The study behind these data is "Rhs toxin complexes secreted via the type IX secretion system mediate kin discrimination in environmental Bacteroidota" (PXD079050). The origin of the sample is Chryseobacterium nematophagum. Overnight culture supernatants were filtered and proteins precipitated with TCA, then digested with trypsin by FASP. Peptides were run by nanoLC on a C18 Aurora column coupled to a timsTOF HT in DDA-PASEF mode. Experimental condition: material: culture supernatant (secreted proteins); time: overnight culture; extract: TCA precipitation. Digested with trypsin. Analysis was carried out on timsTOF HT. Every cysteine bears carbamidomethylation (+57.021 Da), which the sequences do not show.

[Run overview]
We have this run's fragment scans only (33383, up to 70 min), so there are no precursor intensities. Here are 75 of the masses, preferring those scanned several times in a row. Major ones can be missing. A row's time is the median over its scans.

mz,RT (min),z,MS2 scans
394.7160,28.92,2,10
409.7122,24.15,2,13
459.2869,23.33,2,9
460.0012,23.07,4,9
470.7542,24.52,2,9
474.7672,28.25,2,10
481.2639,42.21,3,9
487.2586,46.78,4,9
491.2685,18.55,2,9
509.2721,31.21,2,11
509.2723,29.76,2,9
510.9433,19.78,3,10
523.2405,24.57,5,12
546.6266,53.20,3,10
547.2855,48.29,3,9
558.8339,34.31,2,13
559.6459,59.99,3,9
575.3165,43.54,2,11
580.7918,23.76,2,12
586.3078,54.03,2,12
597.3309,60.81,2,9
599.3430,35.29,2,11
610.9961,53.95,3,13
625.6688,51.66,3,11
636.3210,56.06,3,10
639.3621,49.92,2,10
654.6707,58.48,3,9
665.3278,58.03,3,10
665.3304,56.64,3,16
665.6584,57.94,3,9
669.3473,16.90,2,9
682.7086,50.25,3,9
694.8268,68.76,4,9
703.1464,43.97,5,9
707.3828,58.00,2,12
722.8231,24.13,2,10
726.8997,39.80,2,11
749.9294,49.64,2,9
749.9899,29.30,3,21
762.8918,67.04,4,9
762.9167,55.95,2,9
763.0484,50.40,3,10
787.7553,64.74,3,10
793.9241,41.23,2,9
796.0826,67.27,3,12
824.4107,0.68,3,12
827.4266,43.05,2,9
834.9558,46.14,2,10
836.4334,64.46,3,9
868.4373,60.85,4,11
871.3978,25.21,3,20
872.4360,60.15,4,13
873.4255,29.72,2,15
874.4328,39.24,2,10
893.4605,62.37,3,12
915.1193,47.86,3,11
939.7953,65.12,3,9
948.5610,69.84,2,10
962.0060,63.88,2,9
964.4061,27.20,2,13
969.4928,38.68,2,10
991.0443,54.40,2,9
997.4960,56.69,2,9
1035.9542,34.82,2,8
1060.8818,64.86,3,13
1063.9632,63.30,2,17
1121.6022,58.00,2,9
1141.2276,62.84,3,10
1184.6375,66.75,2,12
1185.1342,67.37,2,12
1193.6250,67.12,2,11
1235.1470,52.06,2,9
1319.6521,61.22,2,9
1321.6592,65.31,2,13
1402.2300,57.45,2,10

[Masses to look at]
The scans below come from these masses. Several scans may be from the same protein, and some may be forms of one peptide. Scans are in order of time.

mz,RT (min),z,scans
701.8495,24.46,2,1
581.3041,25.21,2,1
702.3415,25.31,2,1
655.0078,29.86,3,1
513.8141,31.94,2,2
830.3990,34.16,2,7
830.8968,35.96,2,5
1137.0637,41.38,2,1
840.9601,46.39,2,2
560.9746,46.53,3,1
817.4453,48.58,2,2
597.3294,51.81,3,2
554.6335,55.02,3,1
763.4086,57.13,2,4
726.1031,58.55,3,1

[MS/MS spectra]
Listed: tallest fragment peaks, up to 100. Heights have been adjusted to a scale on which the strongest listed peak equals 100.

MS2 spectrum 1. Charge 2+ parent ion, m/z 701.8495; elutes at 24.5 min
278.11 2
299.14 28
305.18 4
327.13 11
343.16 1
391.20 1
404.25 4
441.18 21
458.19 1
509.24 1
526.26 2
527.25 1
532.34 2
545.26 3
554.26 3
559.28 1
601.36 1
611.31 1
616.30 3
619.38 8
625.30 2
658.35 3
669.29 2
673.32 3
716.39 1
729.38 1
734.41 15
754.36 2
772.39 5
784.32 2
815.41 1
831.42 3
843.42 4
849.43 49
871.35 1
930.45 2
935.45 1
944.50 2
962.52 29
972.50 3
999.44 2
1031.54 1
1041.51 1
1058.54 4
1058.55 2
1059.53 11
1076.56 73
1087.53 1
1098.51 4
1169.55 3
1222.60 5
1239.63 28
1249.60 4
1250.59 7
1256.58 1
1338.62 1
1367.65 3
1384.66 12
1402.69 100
Identified fragments: 305.18 y3 +ASK, 404.25 y4 +V, 532.34 y5 +K, 619.38 y6 +S, 734.41 y7 +D, 849.43 y8 +D, 962.52 y9 +L, 1076.56 y10 +N, 1239.63 y11 +Y, 327.13 b2 +YY, 441.18 b3 +N, 554.26 b4 +L, 669.29 b5 +D, 784.32 b6 +D, 871.35 b7 +S, 999.44 b8 +K, 1098.51 b9 +V, 1169.55 b10 +A, 1256.58 b11 +S, 601.36 y6-18, 716.39 y7-18, 831.42 y8-18, 944.50 y9-18, 1058.55 y10-18, 1059.53 y10-17, 1222.60 y11-17, 611.31 y11-18^2+, 299.14 a2, 526.26 a4, 1402.69 prec, 278.11 int YN, 343.16 int NLD, 391.20 int YNL, 458.19 int NLDD
ID: YYNLDDSKVASK
How sure: 0.99
Lower-ranked matches: nothing close
Source protein: DUF1735 domain-containing protein (D1632_04395, A0A3M7LEB5)

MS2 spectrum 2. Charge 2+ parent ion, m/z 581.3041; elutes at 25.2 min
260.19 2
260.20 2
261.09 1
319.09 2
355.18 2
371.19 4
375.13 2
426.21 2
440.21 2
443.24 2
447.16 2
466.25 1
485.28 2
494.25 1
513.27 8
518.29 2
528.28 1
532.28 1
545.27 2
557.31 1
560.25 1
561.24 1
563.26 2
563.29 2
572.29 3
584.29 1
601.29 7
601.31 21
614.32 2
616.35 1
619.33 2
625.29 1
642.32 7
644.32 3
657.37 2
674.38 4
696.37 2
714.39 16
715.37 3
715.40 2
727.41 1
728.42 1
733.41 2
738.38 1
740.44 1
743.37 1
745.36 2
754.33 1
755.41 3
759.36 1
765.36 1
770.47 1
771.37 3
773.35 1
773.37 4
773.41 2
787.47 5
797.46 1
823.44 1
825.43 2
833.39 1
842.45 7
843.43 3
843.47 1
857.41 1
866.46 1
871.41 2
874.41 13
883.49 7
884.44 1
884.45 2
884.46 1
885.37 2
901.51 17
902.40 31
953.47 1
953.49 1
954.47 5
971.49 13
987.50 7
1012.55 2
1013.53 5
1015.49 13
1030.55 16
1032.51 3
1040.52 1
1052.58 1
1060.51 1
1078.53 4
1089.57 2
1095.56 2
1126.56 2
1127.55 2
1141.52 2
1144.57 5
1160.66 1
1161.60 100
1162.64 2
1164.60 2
Identified fragments: 260.20 y2 +LK, 518.29 y4 +EE, 674.38 y5 +R, 787.47 y6 +L, 901.51 y7 +N, 1030.55 y8 +E, 261.09 b2 +ME, 375.13 b3 +N, 644.32 b5 +LR, 773.37 b6 +E, 902.40 b7 +E, 1015.49 b8 +L, 657.37 y5-17, 883.49 y7-18, 1012.55 y8-18, 1013.53 y8-17, 885.37 b7-17, 874.41 a7, 987.50 a8, 572.29 prec-18^2+, 1161.60 prec, 528.28 int LREE
ID: MENLREELK
How sure: 0.99
Lower-ranked matches: nothing close
Source protein: Acyl carrier protein (D1631_04670, A0A3M7TDZ8)

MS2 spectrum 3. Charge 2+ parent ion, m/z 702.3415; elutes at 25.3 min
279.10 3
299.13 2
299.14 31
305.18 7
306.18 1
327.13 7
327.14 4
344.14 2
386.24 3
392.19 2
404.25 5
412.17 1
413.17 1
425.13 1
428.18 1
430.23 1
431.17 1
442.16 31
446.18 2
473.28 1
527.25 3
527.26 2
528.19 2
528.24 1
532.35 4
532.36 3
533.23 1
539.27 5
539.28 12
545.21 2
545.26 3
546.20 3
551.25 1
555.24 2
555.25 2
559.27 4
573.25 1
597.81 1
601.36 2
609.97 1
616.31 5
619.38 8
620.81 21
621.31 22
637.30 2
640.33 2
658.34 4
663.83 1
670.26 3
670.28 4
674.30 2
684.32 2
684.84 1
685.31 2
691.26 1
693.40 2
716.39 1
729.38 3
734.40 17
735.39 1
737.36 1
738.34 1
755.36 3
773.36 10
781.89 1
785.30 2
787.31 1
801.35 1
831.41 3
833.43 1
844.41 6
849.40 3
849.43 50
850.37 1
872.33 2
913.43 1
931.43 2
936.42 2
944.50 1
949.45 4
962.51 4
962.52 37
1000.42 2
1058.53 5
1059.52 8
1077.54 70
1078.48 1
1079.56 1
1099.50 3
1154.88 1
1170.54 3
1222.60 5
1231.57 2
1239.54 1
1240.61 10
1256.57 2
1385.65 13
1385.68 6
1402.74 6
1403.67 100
Against scan 1, this peptide measures about 0.98 Da heavier. Shared peaks include scan 1's b2, y3, y4, y5, y6, y7, y8 and y9. Shifted by that mass: that scan's b3 to 442.16, b4 to 555.25, b6 to 785.30, b7 to 872.33, b8 to 1000.42.
Identified fragments: 305.18 y3 +ASK, 404.25 y4 +V, 532.35 y5 +K, 619.38 y6 +S, 734.40 y7 +D, 849.43 y8 +D, 962.52 y9 +L, 1077.54 y10 +N[Deamidated], 539.27 y10^2+, 1240.61 y11 +Y, 620.81 y11^2+, 327.13 b2 +YY, 442.16 b3 +N[Deamidated], 555.25 b4 +L, 785.30 b6 +DD, 872.33 b7 +S, 1000.42 b8 +K, 1099.50 b9 +V, 1170.54 b10 +A, 386.24 y4-18, 601.36 y6-18, 716.39 y7-18, 831.41 y8-18, 944.50 y9-18, 1059.52 y10-18, 1222.60 y11-18, 425.13 b3-17, 1239.54 b11-18, 299.14 a2, 527.25 a4, 1403.67 prec, 279.10 int YN[Deamidated], 344.14 int N[Deamidated]LD, 621.31 y11^2+ isotope
ID: YYN[Deamidated]LDDSKVASK
How sure: 0.99
Lower-ranked matches: nothing close
Source protein: DUF1735 domain-containing protein (D1632_04395, A0A3M7LEB5)

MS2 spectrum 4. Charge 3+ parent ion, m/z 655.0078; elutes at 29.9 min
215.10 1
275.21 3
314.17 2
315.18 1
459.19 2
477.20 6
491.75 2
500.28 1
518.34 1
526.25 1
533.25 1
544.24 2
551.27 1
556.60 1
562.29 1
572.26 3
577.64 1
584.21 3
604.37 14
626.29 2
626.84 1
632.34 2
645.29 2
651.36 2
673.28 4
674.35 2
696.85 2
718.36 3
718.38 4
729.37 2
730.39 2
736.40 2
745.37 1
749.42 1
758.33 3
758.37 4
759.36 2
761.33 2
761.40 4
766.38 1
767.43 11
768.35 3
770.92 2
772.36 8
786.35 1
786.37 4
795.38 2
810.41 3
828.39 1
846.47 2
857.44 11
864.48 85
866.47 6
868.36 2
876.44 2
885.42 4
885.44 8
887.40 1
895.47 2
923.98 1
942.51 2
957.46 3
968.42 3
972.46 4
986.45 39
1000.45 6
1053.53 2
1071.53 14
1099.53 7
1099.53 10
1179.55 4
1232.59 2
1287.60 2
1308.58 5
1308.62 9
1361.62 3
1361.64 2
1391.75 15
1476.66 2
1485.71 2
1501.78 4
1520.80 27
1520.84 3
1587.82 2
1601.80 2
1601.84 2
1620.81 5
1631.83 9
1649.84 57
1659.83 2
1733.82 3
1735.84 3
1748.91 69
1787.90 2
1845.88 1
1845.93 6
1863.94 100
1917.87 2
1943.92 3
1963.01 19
Identified fragments: 275.21 y2 +KK, 604.37 y5 +SEI, 767.43 y6 +Y, 864.48 y7 +P, 1391.75 y11, 1520.80 y12 +E, 1649.84 y13 +E, 1748.91 y14 +V, 1863.94 y15 +D, 215.10 b2 +VD, 314.17 b3 +V, 572.26 b5 +EE, 986.45 b8 +ERE, 1099.53 b9 +I, 749.42 y6-18, 846.47 y7-18, 1631.83 y13-18, 1845.93 y15-18, 968.42 b8-18, 1179.55 b10-17, 1071.53 a9, 1963.01 prec, 477.20 int PYSE, 544.24 int EEER, 718.38 int PYSEIK
ID: VDVEEEREIPYSEIKK
How sure: 0.99
Lower-ranked matches: nothing close
Source protein: Ribosome maturation factor RimP (rimP, A0A3M7LED1)

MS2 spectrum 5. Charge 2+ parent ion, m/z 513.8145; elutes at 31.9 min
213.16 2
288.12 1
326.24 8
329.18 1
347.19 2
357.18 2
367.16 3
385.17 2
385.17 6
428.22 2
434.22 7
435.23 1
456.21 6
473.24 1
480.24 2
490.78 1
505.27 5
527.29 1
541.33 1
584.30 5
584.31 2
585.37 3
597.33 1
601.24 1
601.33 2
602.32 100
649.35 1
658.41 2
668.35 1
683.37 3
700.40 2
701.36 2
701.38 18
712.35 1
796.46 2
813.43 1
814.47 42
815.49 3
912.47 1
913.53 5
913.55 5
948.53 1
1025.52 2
Identified fragments: 347.19 y3 +Q[Deamidated]AK, 434.22 y4 +S, 505.27 y5 +A, 602.32 y6 +P, 701.38 y7 +V, 814.47 y8 +L, 913.53 y9 +V, 213.16 b2 +IV, 326.24 b3 +L, 329.18 y3-18, 584.30 y6-18, 683.37 y7-18, 796.46 y8-18, 288.12 int ASQ[Deamidated], 385.17 int PASQ[Deamidated], 456.21 int PASQ[Deamidated]A
ID: IVLVPASQ[Deamidated]AK
How sure: 0.98
Lower-ranked matches: nothing close
Source protein: DUF1735 domain-containing protein (D1632_04395, A0A3M7LEB5)

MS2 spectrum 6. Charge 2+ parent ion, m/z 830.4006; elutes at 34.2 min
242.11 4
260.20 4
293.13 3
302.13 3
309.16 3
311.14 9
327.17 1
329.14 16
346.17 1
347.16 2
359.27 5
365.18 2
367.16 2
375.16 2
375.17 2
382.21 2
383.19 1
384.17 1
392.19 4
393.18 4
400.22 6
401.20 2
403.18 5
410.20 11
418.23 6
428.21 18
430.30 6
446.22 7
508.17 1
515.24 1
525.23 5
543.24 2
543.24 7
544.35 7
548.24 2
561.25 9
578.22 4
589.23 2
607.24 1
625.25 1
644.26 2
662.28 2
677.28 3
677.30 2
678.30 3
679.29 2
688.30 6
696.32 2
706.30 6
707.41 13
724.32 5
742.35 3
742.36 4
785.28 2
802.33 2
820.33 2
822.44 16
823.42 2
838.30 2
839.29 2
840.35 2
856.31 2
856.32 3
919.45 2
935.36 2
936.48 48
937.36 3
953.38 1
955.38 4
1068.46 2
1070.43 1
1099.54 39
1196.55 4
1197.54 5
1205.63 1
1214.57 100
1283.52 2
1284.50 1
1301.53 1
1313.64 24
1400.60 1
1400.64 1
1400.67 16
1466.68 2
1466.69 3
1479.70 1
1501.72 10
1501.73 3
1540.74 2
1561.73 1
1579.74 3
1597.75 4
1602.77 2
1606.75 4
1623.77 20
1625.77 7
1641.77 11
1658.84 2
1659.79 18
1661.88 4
Identified fragments: 260.20 y2 +IK, 359.27 y3 +V, 430.30 y4 +A, 544.35 y5 +N, 707.41 y6 +Y, 822.44 y7 +D, 936.48 y8 +N, 1099.54 y9 +Y, 1214.57 y10 +D, 1313.64 y11 +V, 1400.67 y12 +S, 1501.72 y13 +T, 1602.77 y14 +T, 347.16 b4, 446.22 b5 +V, 561.25 b6 +D, 724.32 b7 +Y, 953.38 b9 +ND, 1301.53 b12 +YNA, 1400.60 b13 +V, 919.45 y8-17, 1196.55 y10-18, 1197.54 y10-17, 742.36 y13-18^2+, 242.11 b3-18, 329.14 b4-18, 428.21 b5-18, 543.24 b6-18, 706.30 b7-18, 1283.52 b12-18, 1284.50 b12-17, 418.23 a5, 696.32 a7, 1659.79 prec, 302.13 int SVD, 403.18 int TSVD, 508.17 int DYND
ID: GTTSVDYNDYNAVIK
How sure: 0.99
Lower-ranked matches: nothing close
Source protein: DUF1735 domain-containing protein (D1632_04395, A0A3M7LEB5)

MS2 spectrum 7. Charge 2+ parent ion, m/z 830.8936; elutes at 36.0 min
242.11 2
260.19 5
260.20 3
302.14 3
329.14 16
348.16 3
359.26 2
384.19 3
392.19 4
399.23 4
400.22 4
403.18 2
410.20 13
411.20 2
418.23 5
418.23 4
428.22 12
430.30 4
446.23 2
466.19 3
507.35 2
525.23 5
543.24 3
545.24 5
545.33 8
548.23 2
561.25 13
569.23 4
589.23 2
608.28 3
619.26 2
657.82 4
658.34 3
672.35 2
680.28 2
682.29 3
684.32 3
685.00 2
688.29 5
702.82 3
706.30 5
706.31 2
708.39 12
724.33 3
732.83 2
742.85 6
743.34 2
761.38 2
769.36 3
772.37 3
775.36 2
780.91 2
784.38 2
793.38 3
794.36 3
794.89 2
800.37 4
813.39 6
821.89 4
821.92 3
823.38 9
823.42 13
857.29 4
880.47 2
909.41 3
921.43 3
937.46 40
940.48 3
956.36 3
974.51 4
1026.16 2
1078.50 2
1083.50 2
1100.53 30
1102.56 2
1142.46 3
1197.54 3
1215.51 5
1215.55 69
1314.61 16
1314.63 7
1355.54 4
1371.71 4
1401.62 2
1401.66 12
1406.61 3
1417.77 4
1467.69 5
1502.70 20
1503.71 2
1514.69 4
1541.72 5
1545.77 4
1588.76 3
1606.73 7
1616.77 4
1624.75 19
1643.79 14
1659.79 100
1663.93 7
Relative to scan 6, the neutral mass is about 0.99 Da heavier. Shared peaks include scan 6's b5, b6, y2, y3 and y4. Shifted by that mass: that scan's y5 to 545.33, y6 to 708.39, y7 to 823.42, y8 to 937.46, y9 to 1100.53.
Identified fragments: 260.19 y2 +IK, 359.26 y3 +V, 430.30 y4 +A, 545.33 y5 +N[Deamidated], 708.39 y6 +Y, 823.42 y7 +D, 937.46 y8 +N, 1100.53 y9 +Y, 1215.55 y10 +D, 608.28 y10^2+, 1314.63 y11 +V, 657.82 y11^2+, 1401.66 y12 +S, 1502.70 y13 +T, 446.23 b5, 561.25 b6 +D, 1514.69 b14, 1083.50 y9-17, 1197.54 y10-18, 742.85 y13-18^2+, 743.34 y13-17^2+, 793.38 y14-18^2+, 242.11 b3-18, 329.14 b4-18, 428.22 b5-18, 543.24 b6-18, 706.30 b7-18, 418.23 a5, 821.89 prec-18^2+, 302.14 int SVD, 403.18 int TSVD, 1503.71 y13 isotope
ID: GTTSVDYNDYN[Deamidated]AVIK
How sure: 0.99
Lower-ranked matches: nothing close
Source protein: DUF1735 domain-containing protein (D1632_04395, A0A3M7LEB5)

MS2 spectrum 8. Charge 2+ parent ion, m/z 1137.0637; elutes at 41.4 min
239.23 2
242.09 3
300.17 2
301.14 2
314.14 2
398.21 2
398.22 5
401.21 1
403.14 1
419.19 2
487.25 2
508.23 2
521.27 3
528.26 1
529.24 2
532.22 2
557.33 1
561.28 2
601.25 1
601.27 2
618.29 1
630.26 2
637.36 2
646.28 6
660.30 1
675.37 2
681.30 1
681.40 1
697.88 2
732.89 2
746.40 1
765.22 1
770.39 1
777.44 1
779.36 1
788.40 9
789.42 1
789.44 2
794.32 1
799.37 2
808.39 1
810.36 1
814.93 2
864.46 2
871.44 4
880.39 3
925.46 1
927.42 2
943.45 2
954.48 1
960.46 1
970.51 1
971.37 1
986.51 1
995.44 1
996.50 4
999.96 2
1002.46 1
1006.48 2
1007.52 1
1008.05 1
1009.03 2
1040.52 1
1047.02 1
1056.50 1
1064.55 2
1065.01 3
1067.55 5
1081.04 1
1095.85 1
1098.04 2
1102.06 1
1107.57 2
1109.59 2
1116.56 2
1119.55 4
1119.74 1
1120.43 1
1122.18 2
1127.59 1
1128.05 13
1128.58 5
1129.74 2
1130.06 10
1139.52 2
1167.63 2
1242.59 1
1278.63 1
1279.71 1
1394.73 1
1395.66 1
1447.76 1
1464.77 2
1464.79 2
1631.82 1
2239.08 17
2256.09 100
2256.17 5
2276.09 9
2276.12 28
Identified fragments: 398.22 y3 +HNK, 561.28 y4 +Y, 788.40 y6 +NL, 925.46 y7 +H, 996.50 y8 +A, 1067.55 y9 +A, 1279.71 y11 +LV, 1464.77 y13 +AN, 732.89 y13^2+, 1007.52 y18^2+, 646.28 b6, 880.39 b8 +YA, 1447.76 y13-17, 618.29 a6, 1128.05 prec-18^2+
ID: QMGTDIYANLVAAHNLYHNK
How sure: 0.98
Lower-ranked matches: nothing close
Source protein: Type III pantothenate kinase (coaX, A0A3M7LER3)

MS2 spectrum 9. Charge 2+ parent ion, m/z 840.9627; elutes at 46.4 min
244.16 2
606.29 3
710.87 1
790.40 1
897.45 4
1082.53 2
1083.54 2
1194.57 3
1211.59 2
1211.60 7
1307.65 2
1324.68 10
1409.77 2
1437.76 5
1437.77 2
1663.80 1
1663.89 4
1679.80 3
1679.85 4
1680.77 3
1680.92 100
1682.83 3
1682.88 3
Identified fragments: 244.16 y2 +PK, 1409.77 y12, 897.45 b8, 1083.54 b9 +W, 1211.59 b10 +Q, 606.29 b10^2+, 1324.68 b11 +L, 1437.76 b12 +I, 1194.57 b10-17, 1307.65 b11-17, 710.87 b12-17^2+, 1680.92 prec
ID: RDVNLNNAWQLIPK
How sure: 0.90
Lower-ranked matches: nothing close
Source protein: DUF1735 domain-containing protein (D1632_04395, A0A3M7LEB5)

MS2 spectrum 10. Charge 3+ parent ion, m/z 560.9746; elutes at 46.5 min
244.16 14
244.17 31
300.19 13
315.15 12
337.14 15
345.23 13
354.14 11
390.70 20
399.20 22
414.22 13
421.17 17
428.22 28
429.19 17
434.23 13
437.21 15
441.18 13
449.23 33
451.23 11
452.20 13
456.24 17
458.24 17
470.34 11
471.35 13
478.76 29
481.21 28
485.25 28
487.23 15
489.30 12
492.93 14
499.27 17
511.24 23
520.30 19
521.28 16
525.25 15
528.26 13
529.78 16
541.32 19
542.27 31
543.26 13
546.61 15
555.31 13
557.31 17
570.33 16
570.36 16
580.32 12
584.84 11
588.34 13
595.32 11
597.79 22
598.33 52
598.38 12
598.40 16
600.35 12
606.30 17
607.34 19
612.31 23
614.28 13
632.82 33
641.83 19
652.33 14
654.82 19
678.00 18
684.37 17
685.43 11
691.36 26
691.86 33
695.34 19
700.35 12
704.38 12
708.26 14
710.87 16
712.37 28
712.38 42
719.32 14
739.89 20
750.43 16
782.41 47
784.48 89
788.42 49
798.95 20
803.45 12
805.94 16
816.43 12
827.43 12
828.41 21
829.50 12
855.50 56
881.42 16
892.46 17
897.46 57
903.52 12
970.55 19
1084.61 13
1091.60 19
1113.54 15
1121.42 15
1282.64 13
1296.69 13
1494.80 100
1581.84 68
Same neutral mass as scan 9, at another charge and at about the same time. Recurring here: that scan's b8, b10^2+ and y2.
Identified fragments: 244.16 y2 +PK, 470.34 y4 +LI, 598.40 y5 +Q, 784.48 y6 +W, 855.50 y7 +A, 485.25 b4, 598.33 b5 +L, 712.37 b6 +N, 897.46 b8 +NA, 449.23 b8^2+, 542.27 b9^2+ +W, 606.30 b10^2+ +Q, 580.32 b5-18, 695.34 b6-17, 597.79 b10-17^2+, 710.87 b12-17^2+, 499.27 int AWQL
ID: RDVNLNNAWQLIPK
How sure: 0.90
Lower-ranked matches: nothing close
Source protein: DUF1735 domain-containing protein (D1632_04395, A0A3M7LEB5)

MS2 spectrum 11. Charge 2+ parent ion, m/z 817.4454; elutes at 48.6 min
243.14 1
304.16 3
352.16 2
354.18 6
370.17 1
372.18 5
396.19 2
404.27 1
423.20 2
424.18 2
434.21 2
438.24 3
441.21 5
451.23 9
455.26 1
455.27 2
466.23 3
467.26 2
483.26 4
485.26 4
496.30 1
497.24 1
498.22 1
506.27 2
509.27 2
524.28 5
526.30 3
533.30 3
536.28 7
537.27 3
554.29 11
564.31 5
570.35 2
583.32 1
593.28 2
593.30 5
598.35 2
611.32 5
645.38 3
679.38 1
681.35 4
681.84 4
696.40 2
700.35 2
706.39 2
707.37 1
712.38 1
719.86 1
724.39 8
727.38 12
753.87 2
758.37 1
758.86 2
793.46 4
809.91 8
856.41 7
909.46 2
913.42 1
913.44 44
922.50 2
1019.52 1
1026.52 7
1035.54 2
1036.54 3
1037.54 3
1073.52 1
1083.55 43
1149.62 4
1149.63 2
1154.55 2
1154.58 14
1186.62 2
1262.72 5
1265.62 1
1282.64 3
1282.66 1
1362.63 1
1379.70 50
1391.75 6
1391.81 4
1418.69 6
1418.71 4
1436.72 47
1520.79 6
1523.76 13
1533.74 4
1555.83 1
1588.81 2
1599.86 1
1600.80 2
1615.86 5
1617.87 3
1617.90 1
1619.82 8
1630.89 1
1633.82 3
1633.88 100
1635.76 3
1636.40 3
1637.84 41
Identified fragments: 404.27 y3 +TRK, 533.30 y4 +E, 793.46 y6 +FL, 922.50 y7 +E, 1036.54 y8 +N, 1149.62 y9 +L, 1262.72 y10 +L, 1391.75 y11 +E, 1520.79 y12 +E, 243.14 b2 +IE, 372.18 b3 +E, 485.26 b4 +L, 598.35 b5 +L, 712.38 b6 +N, 1019.52 y8-17, 467.26 b4-18, 570.35 a5, 1633.88 prec, 1037.54 y8 isotope
ID: IEELLNEFLETRK
How sure: 0.90
Lower-ranked matches: nothing close
Source protein: Ribosome maturation factor RimP (rimP, A0A3M7LED1)

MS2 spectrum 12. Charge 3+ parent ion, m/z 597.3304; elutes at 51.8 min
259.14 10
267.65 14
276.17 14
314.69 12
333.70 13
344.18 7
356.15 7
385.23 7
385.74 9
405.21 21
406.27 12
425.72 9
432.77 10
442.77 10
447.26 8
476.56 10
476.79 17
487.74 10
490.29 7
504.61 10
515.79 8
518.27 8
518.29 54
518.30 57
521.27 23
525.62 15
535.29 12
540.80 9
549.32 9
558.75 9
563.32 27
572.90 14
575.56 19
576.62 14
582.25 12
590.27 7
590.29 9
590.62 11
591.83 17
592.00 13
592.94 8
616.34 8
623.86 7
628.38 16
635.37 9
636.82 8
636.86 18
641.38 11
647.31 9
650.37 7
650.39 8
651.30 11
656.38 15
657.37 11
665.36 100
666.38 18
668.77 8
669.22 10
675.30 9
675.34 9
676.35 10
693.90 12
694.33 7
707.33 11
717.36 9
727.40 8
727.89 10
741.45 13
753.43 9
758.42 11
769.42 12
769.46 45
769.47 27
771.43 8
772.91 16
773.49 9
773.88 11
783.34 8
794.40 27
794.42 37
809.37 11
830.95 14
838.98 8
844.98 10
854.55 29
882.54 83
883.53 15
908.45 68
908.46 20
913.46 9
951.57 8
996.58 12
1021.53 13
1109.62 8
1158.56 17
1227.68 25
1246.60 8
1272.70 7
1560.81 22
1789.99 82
Identified fragments: 276.17 y2 +TR, 405.21 y3 +E, 518.29 y4 +L, 665.36 y5 +F, 794.40 y6 +E, 908.45 y7 +N, 1021.53 y8 +L, 656.38 b5, 769.46 b6 +L, 385.23 b6^2+, 882.54 b7 +L, 996.58 b8 +N, 563.32 b9^2+ +E, 1272.70 b10 +F, 636.86 b10^2+, 259.14 y2-17, 432.77 b7-18^2+, 490.29 b8-17^2+, 628.38 a5, 854.55 a7
ID: KRIEELLNEFLETR
How sure: 0.99
Lower-ranked matches: nothing close
Source protein: Ribosome maturation factor RimP (rimP, A0A3M7LED1)

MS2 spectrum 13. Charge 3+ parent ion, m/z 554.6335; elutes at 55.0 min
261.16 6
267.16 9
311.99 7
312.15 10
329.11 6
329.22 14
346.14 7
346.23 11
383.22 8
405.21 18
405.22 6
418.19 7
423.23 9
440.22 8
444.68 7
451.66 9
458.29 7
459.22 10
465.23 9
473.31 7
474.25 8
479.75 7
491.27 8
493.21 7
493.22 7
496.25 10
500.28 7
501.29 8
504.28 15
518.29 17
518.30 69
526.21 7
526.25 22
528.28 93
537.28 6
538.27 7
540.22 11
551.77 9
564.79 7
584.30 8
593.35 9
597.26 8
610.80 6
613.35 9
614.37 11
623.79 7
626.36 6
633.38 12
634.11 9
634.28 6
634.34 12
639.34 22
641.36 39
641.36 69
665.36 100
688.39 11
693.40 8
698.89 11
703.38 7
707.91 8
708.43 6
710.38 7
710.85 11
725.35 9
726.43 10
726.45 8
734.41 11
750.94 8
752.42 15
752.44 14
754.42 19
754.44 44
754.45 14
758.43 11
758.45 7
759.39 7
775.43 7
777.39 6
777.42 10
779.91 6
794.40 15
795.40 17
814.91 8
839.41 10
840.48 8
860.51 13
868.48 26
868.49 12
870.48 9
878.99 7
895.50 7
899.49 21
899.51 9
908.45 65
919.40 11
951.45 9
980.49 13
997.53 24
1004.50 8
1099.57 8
Compared with scan 12, the neutral mass is about 128.09 Da lighter. The peaks in common include that scan's y3, y4, y5, y6 and y7. Shifted by that mass: scan 12's b5 to 528.28 (b4 here), b6 to 641.36 (b5 here), b7 to 754.44 (b6 here), b8 to 868.49 (b7 here).
Identified fragments: 405.21 y3 +ETR, 518.30 y4 +L, 665.36 y5 +F, 794.40 y6 +E, 908.45 y7 +N, 528.28 b4, 641.36 b5 +L, 754.44 b6 +L, 868.49 b7 +N, 997.53 b8 +E, 500.28 y4-18, 1004.50 y8-17, 726.45 a6
ID: RIEELLNEFLETR
How sure: 0.99
Lower-ranked matches: nothing close
Source protein: Ribosome maturation factor RimP (rimP, A0A3M7LED1)

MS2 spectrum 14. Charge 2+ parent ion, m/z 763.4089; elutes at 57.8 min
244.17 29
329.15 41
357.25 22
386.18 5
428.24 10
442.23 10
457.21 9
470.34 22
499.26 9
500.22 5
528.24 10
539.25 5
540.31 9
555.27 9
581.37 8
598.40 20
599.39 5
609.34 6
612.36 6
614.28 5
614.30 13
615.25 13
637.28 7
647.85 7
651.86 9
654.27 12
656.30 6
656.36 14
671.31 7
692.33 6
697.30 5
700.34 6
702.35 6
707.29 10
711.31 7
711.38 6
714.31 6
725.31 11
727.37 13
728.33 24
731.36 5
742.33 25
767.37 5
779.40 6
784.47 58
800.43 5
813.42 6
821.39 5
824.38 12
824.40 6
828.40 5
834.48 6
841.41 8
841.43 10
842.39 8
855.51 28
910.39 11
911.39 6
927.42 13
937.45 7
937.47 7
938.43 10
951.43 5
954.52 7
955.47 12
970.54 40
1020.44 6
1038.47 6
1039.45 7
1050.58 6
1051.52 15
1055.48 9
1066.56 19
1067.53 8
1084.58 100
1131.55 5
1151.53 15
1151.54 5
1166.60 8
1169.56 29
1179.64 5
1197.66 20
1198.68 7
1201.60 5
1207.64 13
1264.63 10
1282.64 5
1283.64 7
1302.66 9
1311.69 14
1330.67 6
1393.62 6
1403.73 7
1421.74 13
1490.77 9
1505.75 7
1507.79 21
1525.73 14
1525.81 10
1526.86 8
Compared with scan 10, this peptide measures about 155.10 Da lighter. Shared peaks include scan 10's y2, y4, y5, y6 and y7.
Identified fragments: 244.17 y2 +PK, 357.25 y3 +I, 470.34 y4 +L, 598.40 y5 +Q, 784.47 y6 +W, 855.51 y7 +A, 970.54 y8 +N[Deamidated], 1084.58 y9 +N, 1197.66 y10 +L, 1311.69 y11 +N, 656.36 y11^2+, 329.15 b3 +DVN, 442.23 b4 +L, 671.31 b6 +NN[Deamidated], 742.33 b7 +A, 1169.56 b10 +WQL, 1282.64 b11 +I, 581.37 y5-17, 647.85 y11-17^2+, 539.25 b5-17, 654.27 b6-17, 725.31 b7-17, 910.39 b8-18, 911.39 b8-17, 1038.47 b9-18, 1039.45 b9-17, 1151.54 b10-18, 1264.63 b11-18, 1525.81 prec, 386.18 int AWQ, 457.21 int NLNN[Deamidated], 499.26 int AWQL, 1283.64 b11 isotope
ID: DVNLNN[Deamidated]AWQLIPK
How sure: 0.95
Lower-ranked matches: nothing close
Source protein: DUF1735 domain-containing protein (D1632_04395, A0A3M7LEB5)

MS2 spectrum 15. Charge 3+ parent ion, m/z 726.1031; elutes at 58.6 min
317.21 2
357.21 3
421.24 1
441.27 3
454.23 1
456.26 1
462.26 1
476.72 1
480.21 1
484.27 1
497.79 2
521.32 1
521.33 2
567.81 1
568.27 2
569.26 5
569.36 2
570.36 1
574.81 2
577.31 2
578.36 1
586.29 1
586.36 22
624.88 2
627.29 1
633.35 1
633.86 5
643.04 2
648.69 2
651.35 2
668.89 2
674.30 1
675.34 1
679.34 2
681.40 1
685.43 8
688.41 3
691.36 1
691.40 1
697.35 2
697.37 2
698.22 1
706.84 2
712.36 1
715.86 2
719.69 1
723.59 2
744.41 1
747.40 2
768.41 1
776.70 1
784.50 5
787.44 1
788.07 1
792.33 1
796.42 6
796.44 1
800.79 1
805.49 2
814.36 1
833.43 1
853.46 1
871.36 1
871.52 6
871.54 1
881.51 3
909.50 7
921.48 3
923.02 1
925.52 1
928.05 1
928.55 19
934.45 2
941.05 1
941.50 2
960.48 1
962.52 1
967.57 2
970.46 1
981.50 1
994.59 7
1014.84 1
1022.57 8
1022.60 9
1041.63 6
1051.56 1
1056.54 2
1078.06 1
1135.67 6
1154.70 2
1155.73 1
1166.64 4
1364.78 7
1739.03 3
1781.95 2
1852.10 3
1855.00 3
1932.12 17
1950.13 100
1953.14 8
Identified fragments: 586.36 y5, 685.43 y6 +V, 784.50 y7 +V, 871.52 y8 +S, 928.55 y9 +G, 1041.63 y10 +I, 521.32 y10^2+, 805.49 y15^2+, 1739.03 y16 +E, 1950.13 y18 +PN, 688.41 y19^3+ +I, 462.26 b8^2+, 1022.60 b9 +V, 1135.67 b10 +I, 624.88 b11^2+ +I, 456.26 y9-17^2+, 1932.12 y18-18, 994.59 a9, 357.21 int IDK, 454.23 int IPNE, 569.26 int PNEID, 697.35 int PNEIDK
ID: IIPNEIDKVIIGSVVPQLTK
How sure: 0.99
Lower-ranked matches: nothing close
Source protein: Type III pantothenate kinase (coaX, A0A3M7LER3)

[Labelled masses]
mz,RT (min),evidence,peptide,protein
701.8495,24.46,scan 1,YYNLDDSKVASK,DUF1735 domain-containing protein (A0A3M7LEB5)
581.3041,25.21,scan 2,MENLREELK,Acyl carrier protein (A0A3M7TDZ8)
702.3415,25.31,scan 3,YYN[Deamidated]LDDSKVASK,DUF1735 domain-containing protein (A0A3M7LEB5)
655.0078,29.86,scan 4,VDVEEEREIPYSEIKK,rimP
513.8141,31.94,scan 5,IVLVPASQ[Deamidated]AK,DUF1735 domain-containing protein (A0A3M7LEB5)
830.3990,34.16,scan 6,GTTSVDYNDYNAVIK,DUF1735 domain-containing protein (A0A3M7LEB5)
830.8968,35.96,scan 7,GTTSVDYNDYN[Deamidated]AVIK,DUF1735 domain-containing protein (A0A3M7LEB5)
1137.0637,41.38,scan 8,QMGTDIYANLVAAHNLYHNK,coaX
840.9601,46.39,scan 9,RDVNLNNAWQLIPK,DUF1735 domain-containing protein (A0A3M7LEB5)
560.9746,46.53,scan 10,RDVNLNNAWQLIPK,DUF1735 domain-containing protein (A0A3M7LEB5)
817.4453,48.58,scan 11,IEELLNEFLETRK,rimP
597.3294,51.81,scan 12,KRIEELLNEFLETR,rimP
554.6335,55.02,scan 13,RIEELLNEFLETR,rimP
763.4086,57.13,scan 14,DVNLNN[Deamidated]AWQLIPK,DUF1735 domain-containing protein (A0A3M7LEB5)
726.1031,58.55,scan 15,IIPNEIDKVIIGSVVPQLTK,coaX

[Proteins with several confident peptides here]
- Scans 1, 3, 5, 6, 7, 9, 10 and 14: 5 peptides of DUF1735 domain-containing protein (D1632_04395, A0A3M7LEB5). These scans cover residues 69-82 and 132-168 of its 171 residues.
- Scans 4, 11, 12 and 13: 4 peptides of Ribosome maturation factor RimP (rimP, A0A3M7LED1). These scans cover residues 5-19 and 133-148 of its 155 residues.
- Scans 8 and 15: 2 peptides of Type III pantothenate kinase (coaX, A0A3M7LER3). These scans cover residues 53-72 and 103-122 of its 253 residues.